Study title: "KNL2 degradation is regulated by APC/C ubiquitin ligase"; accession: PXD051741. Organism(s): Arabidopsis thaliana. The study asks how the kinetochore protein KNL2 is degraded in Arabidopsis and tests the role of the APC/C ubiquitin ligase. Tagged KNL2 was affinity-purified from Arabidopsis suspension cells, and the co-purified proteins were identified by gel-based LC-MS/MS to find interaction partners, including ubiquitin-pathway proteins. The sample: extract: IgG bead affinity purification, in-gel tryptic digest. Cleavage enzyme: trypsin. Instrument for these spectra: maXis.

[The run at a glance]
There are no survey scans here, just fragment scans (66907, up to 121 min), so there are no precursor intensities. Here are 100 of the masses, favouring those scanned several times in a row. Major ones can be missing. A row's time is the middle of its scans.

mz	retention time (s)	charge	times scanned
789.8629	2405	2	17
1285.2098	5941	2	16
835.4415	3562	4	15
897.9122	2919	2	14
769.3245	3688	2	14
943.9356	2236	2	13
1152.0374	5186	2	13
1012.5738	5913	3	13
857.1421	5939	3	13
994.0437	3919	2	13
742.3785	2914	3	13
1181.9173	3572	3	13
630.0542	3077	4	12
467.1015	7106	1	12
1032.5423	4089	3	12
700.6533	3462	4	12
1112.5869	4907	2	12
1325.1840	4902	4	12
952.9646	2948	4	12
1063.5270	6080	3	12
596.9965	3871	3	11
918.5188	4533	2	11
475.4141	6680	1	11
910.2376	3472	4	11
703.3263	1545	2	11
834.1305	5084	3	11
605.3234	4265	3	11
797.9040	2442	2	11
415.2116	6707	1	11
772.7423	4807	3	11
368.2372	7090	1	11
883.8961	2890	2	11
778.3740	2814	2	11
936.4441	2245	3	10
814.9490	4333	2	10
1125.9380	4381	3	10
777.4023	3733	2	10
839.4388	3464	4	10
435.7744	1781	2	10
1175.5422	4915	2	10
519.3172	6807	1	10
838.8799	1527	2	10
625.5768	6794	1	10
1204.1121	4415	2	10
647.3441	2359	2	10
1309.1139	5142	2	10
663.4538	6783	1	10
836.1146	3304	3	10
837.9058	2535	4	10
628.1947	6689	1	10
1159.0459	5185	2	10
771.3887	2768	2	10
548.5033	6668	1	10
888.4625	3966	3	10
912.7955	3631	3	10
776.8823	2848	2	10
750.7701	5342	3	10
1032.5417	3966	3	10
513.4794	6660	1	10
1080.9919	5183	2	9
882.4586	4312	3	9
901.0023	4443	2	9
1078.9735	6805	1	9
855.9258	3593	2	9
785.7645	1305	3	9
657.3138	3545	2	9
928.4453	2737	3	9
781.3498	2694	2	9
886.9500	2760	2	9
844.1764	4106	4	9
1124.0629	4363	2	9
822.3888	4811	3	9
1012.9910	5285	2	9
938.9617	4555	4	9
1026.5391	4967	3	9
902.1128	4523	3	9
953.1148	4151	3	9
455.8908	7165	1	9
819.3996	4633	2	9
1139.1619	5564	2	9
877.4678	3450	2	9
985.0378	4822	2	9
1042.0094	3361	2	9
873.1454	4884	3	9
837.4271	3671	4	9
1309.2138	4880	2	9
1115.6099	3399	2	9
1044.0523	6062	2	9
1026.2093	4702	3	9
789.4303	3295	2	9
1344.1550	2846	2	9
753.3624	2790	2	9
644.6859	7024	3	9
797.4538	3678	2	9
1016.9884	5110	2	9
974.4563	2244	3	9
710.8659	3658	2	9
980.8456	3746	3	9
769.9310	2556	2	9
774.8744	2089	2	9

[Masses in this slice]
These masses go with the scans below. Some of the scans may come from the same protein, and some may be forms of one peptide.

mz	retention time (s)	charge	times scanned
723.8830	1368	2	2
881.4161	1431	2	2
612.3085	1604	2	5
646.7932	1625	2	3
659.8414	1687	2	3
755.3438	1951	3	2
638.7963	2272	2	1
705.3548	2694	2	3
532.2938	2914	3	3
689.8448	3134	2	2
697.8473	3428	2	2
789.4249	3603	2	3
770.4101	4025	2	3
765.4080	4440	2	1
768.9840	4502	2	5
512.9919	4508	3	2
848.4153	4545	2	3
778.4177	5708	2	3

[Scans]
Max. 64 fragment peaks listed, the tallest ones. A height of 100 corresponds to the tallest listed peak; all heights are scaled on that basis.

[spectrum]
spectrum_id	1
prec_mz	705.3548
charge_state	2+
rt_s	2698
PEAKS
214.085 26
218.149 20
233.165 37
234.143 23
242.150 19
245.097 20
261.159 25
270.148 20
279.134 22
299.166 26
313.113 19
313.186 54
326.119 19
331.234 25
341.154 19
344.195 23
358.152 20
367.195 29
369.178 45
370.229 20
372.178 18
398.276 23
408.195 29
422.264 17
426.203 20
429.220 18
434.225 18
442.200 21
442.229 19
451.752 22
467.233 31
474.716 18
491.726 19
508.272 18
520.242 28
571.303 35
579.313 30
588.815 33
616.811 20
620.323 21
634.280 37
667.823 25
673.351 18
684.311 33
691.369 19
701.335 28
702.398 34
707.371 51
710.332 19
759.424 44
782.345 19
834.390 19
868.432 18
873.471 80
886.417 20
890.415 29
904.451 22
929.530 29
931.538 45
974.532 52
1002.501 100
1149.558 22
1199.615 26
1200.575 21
Fragment ions: 218.149 -> y2, 331.234 -> y3, 702.398 -> y6, 759.424 -> y7, 873.471 -> y8, 1002.501 -> y9, 1149.558 -> y10, 261.159 -> b2, 408.195 -> b3, 571.303 -> y5-H2O, 344.195 -> b3-CH4SO, 233.165 -> a2, 673.351 -> precursor-CH4SO 2+, 372.178 -> IEE internal
Likeliest peptide: LFM[+15.9949]ENGIEELAK
Reliability: 99%

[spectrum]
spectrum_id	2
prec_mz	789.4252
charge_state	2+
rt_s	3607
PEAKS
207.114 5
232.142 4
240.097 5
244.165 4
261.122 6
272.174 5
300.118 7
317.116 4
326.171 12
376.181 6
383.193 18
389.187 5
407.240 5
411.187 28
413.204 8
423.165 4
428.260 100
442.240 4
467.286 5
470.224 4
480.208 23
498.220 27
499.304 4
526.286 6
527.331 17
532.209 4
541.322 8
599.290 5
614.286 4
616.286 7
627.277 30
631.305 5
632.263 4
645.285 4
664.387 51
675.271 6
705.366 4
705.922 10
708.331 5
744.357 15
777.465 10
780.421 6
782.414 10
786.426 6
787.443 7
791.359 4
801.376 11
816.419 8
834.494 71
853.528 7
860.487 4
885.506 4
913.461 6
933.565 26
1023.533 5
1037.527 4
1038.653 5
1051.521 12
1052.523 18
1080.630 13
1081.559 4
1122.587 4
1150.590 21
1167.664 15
Fragment ions: 232.142 -> y2, 428.260 -> y4, 527.331 -> y5, 664.387 -> y6, 777.465 -> y7, 834.494 -> y8, 933.565 -> y9, 467.286 -> y9 2+, 1080.630 -> y10, 1167.664 -> y11, 411.187 -> b4, 498.220 -> b5, 645.285 -> b6, 744.357 -> b7, 801.376 -> b8, 1051.521 -> b10, 1150.590 -> b11, 480.208 -> b5-H2O, 627.277 -> b6-H2O, 383.193 -> a4, 470.224 -> a5, 1023.533 -> a10, 1122.587 -> a11, 780.421 -> precursor-H2O 2+, 407.240 -> VGLH internal
Likeliest peptide: [-17.0265]-QEGLSFVGLHVPVGR
Reliability: 99%

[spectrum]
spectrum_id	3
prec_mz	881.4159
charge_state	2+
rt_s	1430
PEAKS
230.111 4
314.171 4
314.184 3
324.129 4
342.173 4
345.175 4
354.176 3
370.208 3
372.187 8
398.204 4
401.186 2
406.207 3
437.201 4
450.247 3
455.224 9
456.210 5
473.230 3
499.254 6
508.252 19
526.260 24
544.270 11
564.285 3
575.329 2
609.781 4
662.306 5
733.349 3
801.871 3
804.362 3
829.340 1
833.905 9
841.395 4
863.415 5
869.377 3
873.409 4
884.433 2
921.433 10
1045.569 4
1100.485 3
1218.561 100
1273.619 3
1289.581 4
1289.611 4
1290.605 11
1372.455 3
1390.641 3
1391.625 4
Fragment ions: 662.306 -> y6, 733.349 -> y7, 921.433 -> y9, 1218.561 -> y12, 609.781 -> y12 2+, 1289.611 -> y13, 1390.641 -> y14, 372.187 -> b4, 473.230 -> b5, 544.270 -> b6, 841.395 -> b9, 801.871 -> y16-NH3 2+, 354.176 -> b4-H2O, 455.224 -> b5-H2O, 456.210 -> b5-NH3, 526.260 -> b6-H2O, 230.111 -> QT internal
Likeliest peptide: AAQTTAPAESTASVDADR
Reliability: 90%

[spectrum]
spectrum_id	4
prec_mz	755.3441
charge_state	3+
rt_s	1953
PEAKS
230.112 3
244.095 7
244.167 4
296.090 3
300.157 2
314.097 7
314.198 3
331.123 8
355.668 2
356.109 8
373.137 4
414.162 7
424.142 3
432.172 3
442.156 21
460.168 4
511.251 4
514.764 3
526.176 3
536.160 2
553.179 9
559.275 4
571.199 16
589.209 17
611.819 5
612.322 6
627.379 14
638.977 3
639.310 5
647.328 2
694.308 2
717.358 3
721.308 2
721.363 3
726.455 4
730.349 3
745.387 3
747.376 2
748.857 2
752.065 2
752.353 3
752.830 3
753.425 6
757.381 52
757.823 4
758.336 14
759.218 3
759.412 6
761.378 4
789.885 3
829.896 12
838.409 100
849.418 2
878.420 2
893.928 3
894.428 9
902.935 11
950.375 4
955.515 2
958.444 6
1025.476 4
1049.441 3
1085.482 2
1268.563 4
Fragment ions: 627.379 -> y5, 314.198 -> y5 2+, 726.455 -> y6, 955.515 -> y8, 761.378 -> y13 2+, 789.885 -> y14 2+, 838.409 -> y15 2+, 902.935 -> y16 2+, 460.168 -> b4, 589.209 -> b5, 829.896 -> y15-NH3 2+, 893.928 -> y16-H2O 2+, 894.428 -> y16-NH3 2+, 958.444 -> y17-NH3 2+, 314.097 -> b3-H2O, 442.156 -> b4-H2O, 571.199 -> b5-H2O, 432.172 -> a4, 244.095 -> DQ internal, 331.123 -> SDQ internal, 373.137 -> DQE internal
Likeliest peptide: ESDQEPGSNNNHNDVPEIIR
Reliability: 90%

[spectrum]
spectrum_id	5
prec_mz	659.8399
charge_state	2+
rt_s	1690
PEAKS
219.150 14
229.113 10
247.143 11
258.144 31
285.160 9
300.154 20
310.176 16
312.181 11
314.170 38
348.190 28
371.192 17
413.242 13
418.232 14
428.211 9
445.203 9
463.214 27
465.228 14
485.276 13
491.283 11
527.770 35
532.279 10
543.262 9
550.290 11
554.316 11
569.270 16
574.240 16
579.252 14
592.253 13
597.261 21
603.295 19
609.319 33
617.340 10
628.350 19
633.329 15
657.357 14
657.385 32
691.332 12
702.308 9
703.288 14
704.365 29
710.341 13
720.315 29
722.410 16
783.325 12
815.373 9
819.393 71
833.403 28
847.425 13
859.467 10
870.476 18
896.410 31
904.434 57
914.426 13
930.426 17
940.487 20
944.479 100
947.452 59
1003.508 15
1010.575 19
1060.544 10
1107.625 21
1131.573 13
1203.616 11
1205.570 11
Fragment ions: 310.176 -> y2, 609.319 -> y5, 722.410 -> y6, 859.467 -> y7, 1205.570 -> y11, 603.295 -> y11 2+, 258.144 -> b3, 597.261 -> b6, 710.341 -> b7, 896.410 -> b9, 579.252 -> b6-H2O, 569.270 -> a6
Likeliest peptide: IGSDSHIGEIYK
Reliability: 90%

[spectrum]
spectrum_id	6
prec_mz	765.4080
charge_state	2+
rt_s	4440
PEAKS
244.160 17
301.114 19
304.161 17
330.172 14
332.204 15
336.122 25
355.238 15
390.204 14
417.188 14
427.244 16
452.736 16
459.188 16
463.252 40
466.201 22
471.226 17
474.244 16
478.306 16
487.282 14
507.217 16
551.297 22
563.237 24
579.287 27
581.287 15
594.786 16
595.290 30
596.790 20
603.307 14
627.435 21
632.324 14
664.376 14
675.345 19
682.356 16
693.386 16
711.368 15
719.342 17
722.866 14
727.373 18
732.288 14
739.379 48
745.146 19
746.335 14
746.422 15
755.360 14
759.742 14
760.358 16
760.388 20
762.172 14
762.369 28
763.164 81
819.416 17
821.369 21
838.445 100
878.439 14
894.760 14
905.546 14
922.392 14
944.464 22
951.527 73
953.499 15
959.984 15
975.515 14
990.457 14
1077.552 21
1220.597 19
Fragment ions: 682.356 -> y6, 739.379 -> y7, 838.445 -> y8, 951.527 -> y9, 466.201 -> b4, 579.287 -> b5, 675.345 -> b6-NH3, 551.297 -> a5
Likeliest peptide: FGFNLLVGGFFSPK
Reliability: 90%

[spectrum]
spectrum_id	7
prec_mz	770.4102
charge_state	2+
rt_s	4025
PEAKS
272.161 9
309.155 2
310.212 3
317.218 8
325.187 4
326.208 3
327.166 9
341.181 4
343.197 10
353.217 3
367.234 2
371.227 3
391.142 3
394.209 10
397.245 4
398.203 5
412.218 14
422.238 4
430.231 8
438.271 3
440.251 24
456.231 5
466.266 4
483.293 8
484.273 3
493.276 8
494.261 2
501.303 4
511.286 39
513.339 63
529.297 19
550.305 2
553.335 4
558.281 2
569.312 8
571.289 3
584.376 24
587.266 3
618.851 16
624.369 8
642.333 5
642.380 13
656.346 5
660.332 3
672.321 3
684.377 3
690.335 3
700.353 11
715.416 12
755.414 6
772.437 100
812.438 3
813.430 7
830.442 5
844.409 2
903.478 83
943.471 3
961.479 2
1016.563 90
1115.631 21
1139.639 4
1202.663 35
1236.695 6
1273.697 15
Fragment ions: 569.312 -> y5, 656.346 -> y6, 755.414 -> y7, 684.377 -> b6
Likeliest peptide: RIEADVTVSHEGVK
Reliability: 90%

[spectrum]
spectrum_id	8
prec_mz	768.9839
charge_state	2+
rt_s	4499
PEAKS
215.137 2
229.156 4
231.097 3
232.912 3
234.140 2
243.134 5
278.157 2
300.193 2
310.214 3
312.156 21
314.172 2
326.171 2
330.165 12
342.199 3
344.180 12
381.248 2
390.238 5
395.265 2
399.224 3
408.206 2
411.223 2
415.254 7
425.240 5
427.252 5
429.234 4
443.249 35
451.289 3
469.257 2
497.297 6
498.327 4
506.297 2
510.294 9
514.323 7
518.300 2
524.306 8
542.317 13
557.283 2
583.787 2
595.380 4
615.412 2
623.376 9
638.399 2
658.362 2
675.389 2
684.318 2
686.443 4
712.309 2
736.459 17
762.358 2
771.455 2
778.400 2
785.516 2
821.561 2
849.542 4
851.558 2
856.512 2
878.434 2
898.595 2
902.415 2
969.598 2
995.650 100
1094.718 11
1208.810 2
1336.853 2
Fragment ions: 615.412 -> y5, 686.443 -> y6, 785.516 -> y7, 898.595 -> y8, 995.650 -> y9, 498.327 -> y9 2+, 1094.718 -> y10, 1336.853 -> y12, 330.165 -> b3, 443.249 -> b4, 542.317 -> b5, 312.156 -> b3-H2O, 425.240 -> b4-H2O, 524.306 -> b5-H2O, 415.254 -> a4, 514.323 -> a5, 215.137 -> EL-CO internal, 231.097 -> TE internal, 243.134 -> EL internal, 310.214 -> LVP internal, 314.172 -> AEI internal, 326.171 -> TEL-H2O internal, 344.180 -> TEL internal, 381.248 -> PLVA internal, 427.252 -> AEIL internal, 510.294 -> PLVAE internal, 623.376 -> PLVAEI internal
Likeliest peptide: VTELVPLVAEILIK
Reliability: 99%

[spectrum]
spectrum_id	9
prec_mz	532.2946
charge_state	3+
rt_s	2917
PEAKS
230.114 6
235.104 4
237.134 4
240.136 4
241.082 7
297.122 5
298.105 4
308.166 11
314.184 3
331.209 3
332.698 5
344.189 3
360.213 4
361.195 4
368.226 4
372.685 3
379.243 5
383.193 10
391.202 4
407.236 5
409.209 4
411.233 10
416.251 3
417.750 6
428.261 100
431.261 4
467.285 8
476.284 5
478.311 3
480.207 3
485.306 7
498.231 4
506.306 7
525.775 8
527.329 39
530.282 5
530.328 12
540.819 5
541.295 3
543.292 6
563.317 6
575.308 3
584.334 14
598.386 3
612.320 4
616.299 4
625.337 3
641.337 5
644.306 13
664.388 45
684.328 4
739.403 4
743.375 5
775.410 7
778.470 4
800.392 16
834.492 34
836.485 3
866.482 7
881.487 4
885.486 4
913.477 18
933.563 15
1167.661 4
Compared with scan 2, the neutral mass is about 17.03 Da heavier. Shared peaks include that scan's y4, y5, y6, y8, y9, y9 2+ and y11.
Fragment ions: 331.209 -> y3, 428.261 -> y4, 527.329 -> y5, 664.388 -> y6, 332.698 -> y6 2+, 834.492 -> y8, 417.750 -> y8 2+, 933.563 -> y9, 467.285 -> y9 2+, 540.819 -> y10 2+, 1167.661 -> y11, 584.334 -> y11 2+, 314.184 -> y3-NH3, 411.233 -> y4-NH3, 241.082 -> b2-NH3, 297.122 -> b3-H2O, 298.105 -> b3-NH3, 644.306 -> b6-H2O, 743.375 -> b7-H2O, 800.392 -> b8-H2O, 913.477 -> b9-H2O, 525.775 -> b10-H2O 2+, 575.308 -> b11-H2O 2+, 230.114 -> a2, 237.134 -> HV internal
Likeliest peptide: QEGLSFVGLHVPVGR
Reliability: 99%

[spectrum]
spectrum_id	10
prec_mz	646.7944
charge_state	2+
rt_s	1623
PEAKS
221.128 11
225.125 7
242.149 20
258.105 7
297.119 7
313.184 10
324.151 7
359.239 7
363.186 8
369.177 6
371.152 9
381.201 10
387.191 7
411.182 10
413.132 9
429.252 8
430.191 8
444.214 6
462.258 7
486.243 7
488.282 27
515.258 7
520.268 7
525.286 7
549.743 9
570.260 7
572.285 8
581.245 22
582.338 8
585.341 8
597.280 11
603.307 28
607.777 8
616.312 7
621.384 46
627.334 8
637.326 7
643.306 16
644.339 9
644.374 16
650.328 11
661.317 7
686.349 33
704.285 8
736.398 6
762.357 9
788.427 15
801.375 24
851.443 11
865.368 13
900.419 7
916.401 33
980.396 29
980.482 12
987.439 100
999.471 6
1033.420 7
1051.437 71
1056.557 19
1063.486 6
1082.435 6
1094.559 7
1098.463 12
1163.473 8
Fragment ions: 359.239 -> y3, 488.282 -> y4, 603.307 -> y5, 865.368 -> y7, 980.396 -> y8, 1051.437 -> y9, 242.149 -> b2, 313.184 -> b3, 686.349 -> y6-CH4SO, 801.375 -> y7-CH4SO, 916.401 -> y8-CH4SO, 987.439 -> y9-CH4SO, 1033.420 -> y9-H2O, 581.245 -> y10-H2O 2+, 225.125 -> b2-NH3, 411.182 -> b4-NH3
Likeliest peptide: LQADDM[+15.9949]DELAR
Reliability: 99%

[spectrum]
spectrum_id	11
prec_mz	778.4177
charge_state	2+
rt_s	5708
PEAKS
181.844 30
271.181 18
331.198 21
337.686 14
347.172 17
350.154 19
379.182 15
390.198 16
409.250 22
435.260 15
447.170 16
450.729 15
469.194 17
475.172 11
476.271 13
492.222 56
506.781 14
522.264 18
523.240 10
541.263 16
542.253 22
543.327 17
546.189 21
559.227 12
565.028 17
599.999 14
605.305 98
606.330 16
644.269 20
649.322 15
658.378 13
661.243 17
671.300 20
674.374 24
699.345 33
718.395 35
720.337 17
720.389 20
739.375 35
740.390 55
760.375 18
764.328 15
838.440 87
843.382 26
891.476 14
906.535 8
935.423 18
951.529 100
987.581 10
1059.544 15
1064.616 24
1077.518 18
Fragment ions: 331.198 -> y3, 739.375 -> y7, 838.440 -> y8, 951.529 -> y9, 476.271 -> y9 2+, 1064.616 -> y10, 492.222 -> b4, 605.305 -> b5, 718.395 -> b6
Likeliest peptide: [+26.0157]-FGFNLLVGGFFSPK
Reliability: 40%
Also possible: another sequence or form (60%)

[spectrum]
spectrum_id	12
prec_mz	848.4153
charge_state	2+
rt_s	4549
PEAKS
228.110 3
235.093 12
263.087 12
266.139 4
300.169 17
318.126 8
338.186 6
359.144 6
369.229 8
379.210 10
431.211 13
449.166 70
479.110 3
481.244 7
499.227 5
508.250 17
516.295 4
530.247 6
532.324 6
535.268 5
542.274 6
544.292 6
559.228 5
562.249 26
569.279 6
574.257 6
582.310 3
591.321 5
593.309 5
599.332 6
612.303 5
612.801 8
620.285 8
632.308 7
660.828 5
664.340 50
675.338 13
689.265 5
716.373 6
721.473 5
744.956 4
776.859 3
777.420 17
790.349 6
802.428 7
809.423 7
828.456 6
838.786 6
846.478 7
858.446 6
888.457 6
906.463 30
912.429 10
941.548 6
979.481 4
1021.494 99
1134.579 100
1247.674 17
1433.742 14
Fragment ions: 379.210 -> y3, 508.250 -> y4, 664.340 -> y6, 777.420 -> y7, 906.463 -> y8, 1021.494 -> y9, 1134.579 -> y10, 1247.674 -> y11, 1433.742 -> y12, 263.087 -> b2, 449.166 -> b3, 562.249 -> b4, 675.338 -> b5, 790.349 -> b6, 888.457 -> y8-H2O, 235.093 -> a2, 300.169 -> WL internal, 318.126 -> MW internal, 431.211 -> MWL internal, 544.292 -> MWLI internal
Likeliest peptide: MMWLIDELGVEGFR
Reliability: 99%

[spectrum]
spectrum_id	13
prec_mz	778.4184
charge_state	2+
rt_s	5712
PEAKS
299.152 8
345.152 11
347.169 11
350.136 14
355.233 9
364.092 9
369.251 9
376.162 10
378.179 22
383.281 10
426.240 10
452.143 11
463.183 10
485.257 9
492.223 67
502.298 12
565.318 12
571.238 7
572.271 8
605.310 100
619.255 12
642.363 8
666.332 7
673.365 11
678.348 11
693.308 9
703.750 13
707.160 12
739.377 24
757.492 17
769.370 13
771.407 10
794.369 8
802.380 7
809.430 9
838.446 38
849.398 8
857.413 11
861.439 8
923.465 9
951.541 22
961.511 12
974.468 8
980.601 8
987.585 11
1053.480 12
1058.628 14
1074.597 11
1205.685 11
Fragment ions: 739.377 -> y7, 838.446 -> y8, 951.541 -> y9, 378.179 -> b3, 492.223 -> b4, 605.310 -> b5
Likeliest peptide: [+26.0157]-FGFNLLVGGFFSPK
Reliability: 40%
Also possible: another sequence or form (60%)

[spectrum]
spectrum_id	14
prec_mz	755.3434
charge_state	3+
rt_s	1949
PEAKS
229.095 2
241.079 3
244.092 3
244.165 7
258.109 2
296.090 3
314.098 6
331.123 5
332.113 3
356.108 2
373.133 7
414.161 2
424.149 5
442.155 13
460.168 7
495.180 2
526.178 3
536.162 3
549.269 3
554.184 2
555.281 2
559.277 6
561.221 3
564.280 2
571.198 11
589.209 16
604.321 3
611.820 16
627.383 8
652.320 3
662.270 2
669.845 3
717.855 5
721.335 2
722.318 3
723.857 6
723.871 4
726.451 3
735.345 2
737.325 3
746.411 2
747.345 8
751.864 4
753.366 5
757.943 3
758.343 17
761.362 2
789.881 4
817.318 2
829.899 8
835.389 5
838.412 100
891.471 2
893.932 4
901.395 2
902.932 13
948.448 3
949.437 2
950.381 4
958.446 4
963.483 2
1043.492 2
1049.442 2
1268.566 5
The same precursor as scan 4 and at about the same time. Recurring here: scan 4's b4, b5, y5, y6, y14 2+, y15 2+ and y16 2+.
Fragment ions: 627.383 -> y5, 726.451 -> y6, 717.855 -> y12 2+, 789.881 -> y14 2+, 838.412 -> y15 2+, 902.932 -> y16 2+, 332.113 -> b3, 460.168 -> b4, 589.209 -> b5, 652.320 -> y11-NH3 2+, 829.899 -> y15-NH3 2+, 893.932 -> y16-H2O 2+, 958.446 -> y17-NH3 2+, 314.098 -> b3-H2O, 442.155 -> b4-H2O, 571.198 -> b5-H2O, 229.095 -> NN internal, 244.092 -> DQ internal, 258.109 -> QE internal, 331.123 -> SDQ internal, 373.133 -> DQE internal
Likeliest peptide: ESDQEPGSNNNHNDVPEIIR
Reliability: 90%

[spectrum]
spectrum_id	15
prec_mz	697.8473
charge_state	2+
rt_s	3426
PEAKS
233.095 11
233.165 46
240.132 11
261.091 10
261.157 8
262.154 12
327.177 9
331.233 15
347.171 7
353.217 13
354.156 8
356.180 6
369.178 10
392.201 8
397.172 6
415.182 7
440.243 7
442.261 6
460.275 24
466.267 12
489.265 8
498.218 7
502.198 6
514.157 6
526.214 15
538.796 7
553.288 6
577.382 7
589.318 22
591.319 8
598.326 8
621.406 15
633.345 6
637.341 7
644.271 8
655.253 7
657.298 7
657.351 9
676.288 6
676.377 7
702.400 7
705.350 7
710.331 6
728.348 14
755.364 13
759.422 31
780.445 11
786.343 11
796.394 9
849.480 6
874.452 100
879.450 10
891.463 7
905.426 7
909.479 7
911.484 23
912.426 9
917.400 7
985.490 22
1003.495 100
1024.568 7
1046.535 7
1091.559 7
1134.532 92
Against scan 1, this peptide measures about 15.01 Da lighter. Recurring here: scan 1's b2, y3, y6 and y7. Shifted by that mass: scan 1's y10 to 1134.532.
Fragment ions: 331.233 -> y3, 460.275 -> y4, 589.318 -> y5, 702.400 -> y6, 759.422 -> y7, 874.452 -> y8, 1003.495 -> y9, 1134.532 -> y10, 261.157 -> b2, 392.201 -> b3, 442.261 -> y4-H2O, 985.490 -> y9-H2O, 917.400 -> b8-H2O, 233.165 -> a2, 233.095 -> ME-CO internal, 261.091 -> ME internal, 415.182 -> EN[+0.9840]GI internal
Likeliest peptide: LFMEN[+0.9840]GIEELAK
Reliability: 99%

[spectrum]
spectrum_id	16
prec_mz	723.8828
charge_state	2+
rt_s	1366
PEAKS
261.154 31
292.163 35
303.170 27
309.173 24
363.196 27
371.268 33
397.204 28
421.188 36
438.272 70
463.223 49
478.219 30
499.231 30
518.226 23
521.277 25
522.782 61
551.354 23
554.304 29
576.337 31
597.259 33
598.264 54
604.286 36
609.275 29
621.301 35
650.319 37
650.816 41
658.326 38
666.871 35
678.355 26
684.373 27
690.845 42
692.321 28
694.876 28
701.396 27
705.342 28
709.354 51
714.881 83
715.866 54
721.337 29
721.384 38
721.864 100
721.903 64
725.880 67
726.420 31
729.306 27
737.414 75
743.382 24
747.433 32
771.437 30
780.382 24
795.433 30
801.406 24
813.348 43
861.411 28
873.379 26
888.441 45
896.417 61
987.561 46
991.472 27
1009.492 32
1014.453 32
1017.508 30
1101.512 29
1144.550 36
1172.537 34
Against scan 5, the neutral mass is about 128.09 Da heavier. Shared peaks include that scan's b6 and b9. Shifted by that mass: that scan's y2 to 438.272 (y3 here), y5 to 737.414 (y6 here), y7 to 987.561 (y8 here).
Fragment ions: 438.272 -> y3, 551.354 -> y4, 737.414 -> y6, 987.561 -> y8, 597.259 -> b6, 896.417 -> b9, 1009.492 -> b10, 1172.537 -> b11, 658.326 -> y12-H2O 2+, 991.472 -> b10-H2O, 714.881 -> precursor-H2O 2+
Likeliest peptide: IGSDSHIGEIYKK
Reliability: 99%

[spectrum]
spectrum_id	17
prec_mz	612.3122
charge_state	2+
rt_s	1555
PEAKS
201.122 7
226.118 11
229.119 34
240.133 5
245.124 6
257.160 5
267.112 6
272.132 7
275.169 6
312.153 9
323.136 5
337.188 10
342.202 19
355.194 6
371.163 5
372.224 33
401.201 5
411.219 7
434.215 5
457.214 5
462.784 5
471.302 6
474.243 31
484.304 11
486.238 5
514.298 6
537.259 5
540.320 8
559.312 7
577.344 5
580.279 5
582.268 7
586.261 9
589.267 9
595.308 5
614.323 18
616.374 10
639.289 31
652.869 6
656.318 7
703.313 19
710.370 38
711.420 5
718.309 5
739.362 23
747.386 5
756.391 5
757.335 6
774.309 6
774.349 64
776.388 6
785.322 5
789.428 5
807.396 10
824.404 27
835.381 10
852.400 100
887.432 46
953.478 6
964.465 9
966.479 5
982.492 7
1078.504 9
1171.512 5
Fragment ions: 275.169 -> y2, 372.224 -> y3, 789.428 -> y7, 272.132 -> b2, 582.268 -> b4, 639.289 -> b5, 852.400 -> b7, 257.160 -> y2-H2O, 355.194 -> y3-NH3, 835.381 -> b7-NH3, 824.404 -> a7
Likeliest peptide: RDYFGVNPQK
Reliability: 99%

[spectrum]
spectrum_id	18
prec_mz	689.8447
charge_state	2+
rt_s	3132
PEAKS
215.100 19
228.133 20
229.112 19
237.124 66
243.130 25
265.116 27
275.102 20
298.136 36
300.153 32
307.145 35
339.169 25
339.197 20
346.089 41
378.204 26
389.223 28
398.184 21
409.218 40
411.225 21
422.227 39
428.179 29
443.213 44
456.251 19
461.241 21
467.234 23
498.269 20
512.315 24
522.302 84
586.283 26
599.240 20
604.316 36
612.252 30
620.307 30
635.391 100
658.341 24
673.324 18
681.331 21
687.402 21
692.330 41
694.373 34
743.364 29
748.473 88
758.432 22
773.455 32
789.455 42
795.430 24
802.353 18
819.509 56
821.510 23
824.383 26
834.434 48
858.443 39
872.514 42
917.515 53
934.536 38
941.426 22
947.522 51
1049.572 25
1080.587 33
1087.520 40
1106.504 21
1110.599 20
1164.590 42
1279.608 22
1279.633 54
Fragment ions: 409.218 -> y3, 522.302 -> y4, 635.391 -> y5, 748.473 -> y6, 819.509 -> y7, 934.536 -> y8, 1049.572 -> y9, 1164.590 -> y10, 1279.608 -> y11, 215.100 -> b2, 917.515 -> y8-NH3, 681.331 -> precursor-NH3 2+, 300.153 -> DAL internal, 346.089 -> DDD internal
Likeliest peptide: VDDDDALILYAR
Reliability: 99%

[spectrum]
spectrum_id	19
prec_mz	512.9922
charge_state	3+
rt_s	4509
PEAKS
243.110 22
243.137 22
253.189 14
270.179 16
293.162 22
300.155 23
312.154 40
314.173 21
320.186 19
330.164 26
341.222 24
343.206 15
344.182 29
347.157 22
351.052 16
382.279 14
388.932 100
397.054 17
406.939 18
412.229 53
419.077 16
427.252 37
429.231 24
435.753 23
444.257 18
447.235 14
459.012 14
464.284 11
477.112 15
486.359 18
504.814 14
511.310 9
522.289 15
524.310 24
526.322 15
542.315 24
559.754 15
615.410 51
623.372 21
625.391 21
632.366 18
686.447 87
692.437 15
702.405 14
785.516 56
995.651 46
Same neutral mass as scan 8, in a different charge state and at about the same time. Shared peaks include that scan's b3, b5, y5, y6, y7 and y9.
Fragment ions: 486.359 -> y4, 615.410 -> y5, 686.447 -> y6, 785.516 -> y7, 995.651 -> y9, 330.164 -> b3, 542.315 -> b5, 312.154 -> b3-H2O, 524.310 -> b5-H2O, 300.155 -> VAE internal, 314.173 -> AEI internal, 344.182 -> TEL internal, 427.252 -> AEIL internal
Likeliest peptide: VTELVPLVAEILIK
Reliability: 90%

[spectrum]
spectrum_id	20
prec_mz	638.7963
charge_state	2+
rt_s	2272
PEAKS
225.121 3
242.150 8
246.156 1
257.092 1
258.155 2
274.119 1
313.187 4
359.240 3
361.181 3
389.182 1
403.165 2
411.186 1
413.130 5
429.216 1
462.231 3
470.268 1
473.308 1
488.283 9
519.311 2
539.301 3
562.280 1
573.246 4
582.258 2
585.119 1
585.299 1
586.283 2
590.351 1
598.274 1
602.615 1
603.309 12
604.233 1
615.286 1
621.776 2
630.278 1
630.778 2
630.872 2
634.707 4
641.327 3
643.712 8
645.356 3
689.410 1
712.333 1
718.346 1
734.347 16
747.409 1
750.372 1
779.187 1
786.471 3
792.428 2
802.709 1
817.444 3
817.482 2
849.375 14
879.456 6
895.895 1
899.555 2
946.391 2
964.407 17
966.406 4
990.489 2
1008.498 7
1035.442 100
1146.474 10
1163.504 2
Relative to scan 10, the neutral mass is about 16.00 Da lighter. Recurring here: that scan's b2, b3, y3, y4 and y5. Moved by the same mass: that scan's y7 to 849.375, y8 to 964.407, y9 to 1035.442.
Fragment ions: 246.156 -> y2, 359.240 -> y3, 488.283 -> y4, 603.309 -> y5, 734.347 -> y6, 849.375 -> y7, 964.407 -> y8, 1035.442 -> y9, 1163.504 -> y10, 582.258 -> y10 2+, 242.150 -> b2, 313.187 -> b3, 470.268 -> y4-H2O, 585.299 -> y5-H2O, 586.283 -> y5-NH3, 946.391 -> y8-H2O, 1146.474 -> y10-NH3, 573.246 -> y10-H2O 2+, 225.121 -> b2-NH3, 411.186 -> b4-NH3, 630.278 -> precursor-NH3 2+, 630.778 -> precursor-NH3 2+ iso1
Likeliest peptide: LQADDMDELAR
Reliability: 99%

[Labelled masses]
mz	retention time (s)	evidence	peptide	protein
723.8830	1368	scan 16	IGSDSHIGEIYKK	NIR1
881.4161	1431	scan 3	AAQTTAPAESTASVDADR	NIR1
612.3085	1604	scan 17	RDYFGVNPQK	NIR1
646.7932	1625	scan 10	LQADDM[+15.9949]DELAR	NIR1
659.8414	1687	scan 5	IGSDSHIGEIYK	NIR1
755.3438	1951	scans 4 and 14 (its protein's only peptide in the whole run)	ESDQEPGSNNNHNDVPEIIR	Eukaryotic translation initiation factor 4B2 (A0A654FC82) (rests on one peptide)
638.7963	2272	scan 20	LQADDMDELAR	NIR1
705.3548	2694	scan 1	LFM[+15.9949]ENGIEELAK	NIR1
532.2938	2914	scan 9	QEGLSFVGLHVPVGR	NIR1
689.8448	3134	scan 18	VDDDDALILYAR	FLOT1
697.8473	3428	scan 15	LFMEN[+0.9840]GIEELAK	NIR1
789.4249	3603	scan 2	[-17.0265]-QEGLSFVGLHVPVGR	NIR1
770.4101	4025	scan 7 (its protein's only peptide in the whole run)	RIEADVTVSHEGVK	Hexosyltransferase (A0A654G3J3) (rests on one peptide)
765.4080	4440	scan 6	FGFNLLVGGFFSPK	NIR1
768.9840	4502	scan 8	VTELVPLVAEILIK	NIR1
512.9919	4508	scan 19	VTELVPLVAEILIK	NIR1
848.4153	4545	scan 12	MMWLIDELGVEGFR	NIR1
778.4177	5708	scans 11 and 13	[+26.0157]-FGFNLLVGGFFSPK (only a guess)	NIR1, if the peptide is right

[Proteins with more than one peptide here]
- Scans 1, 2, 3, 5, 6, 8, 9, 10, 12, 15, 16, 17, 19 and 20: 10 peptides of Ferredoxin--nitrite reductase, chloroplastic (NIR1, Q39161). These scans cover residues 28-45, 82-93, 278-291, 333-346, 374-409, 543-555 and 559-572 of its 586 residues. Scans 11 and 13 may belong here too.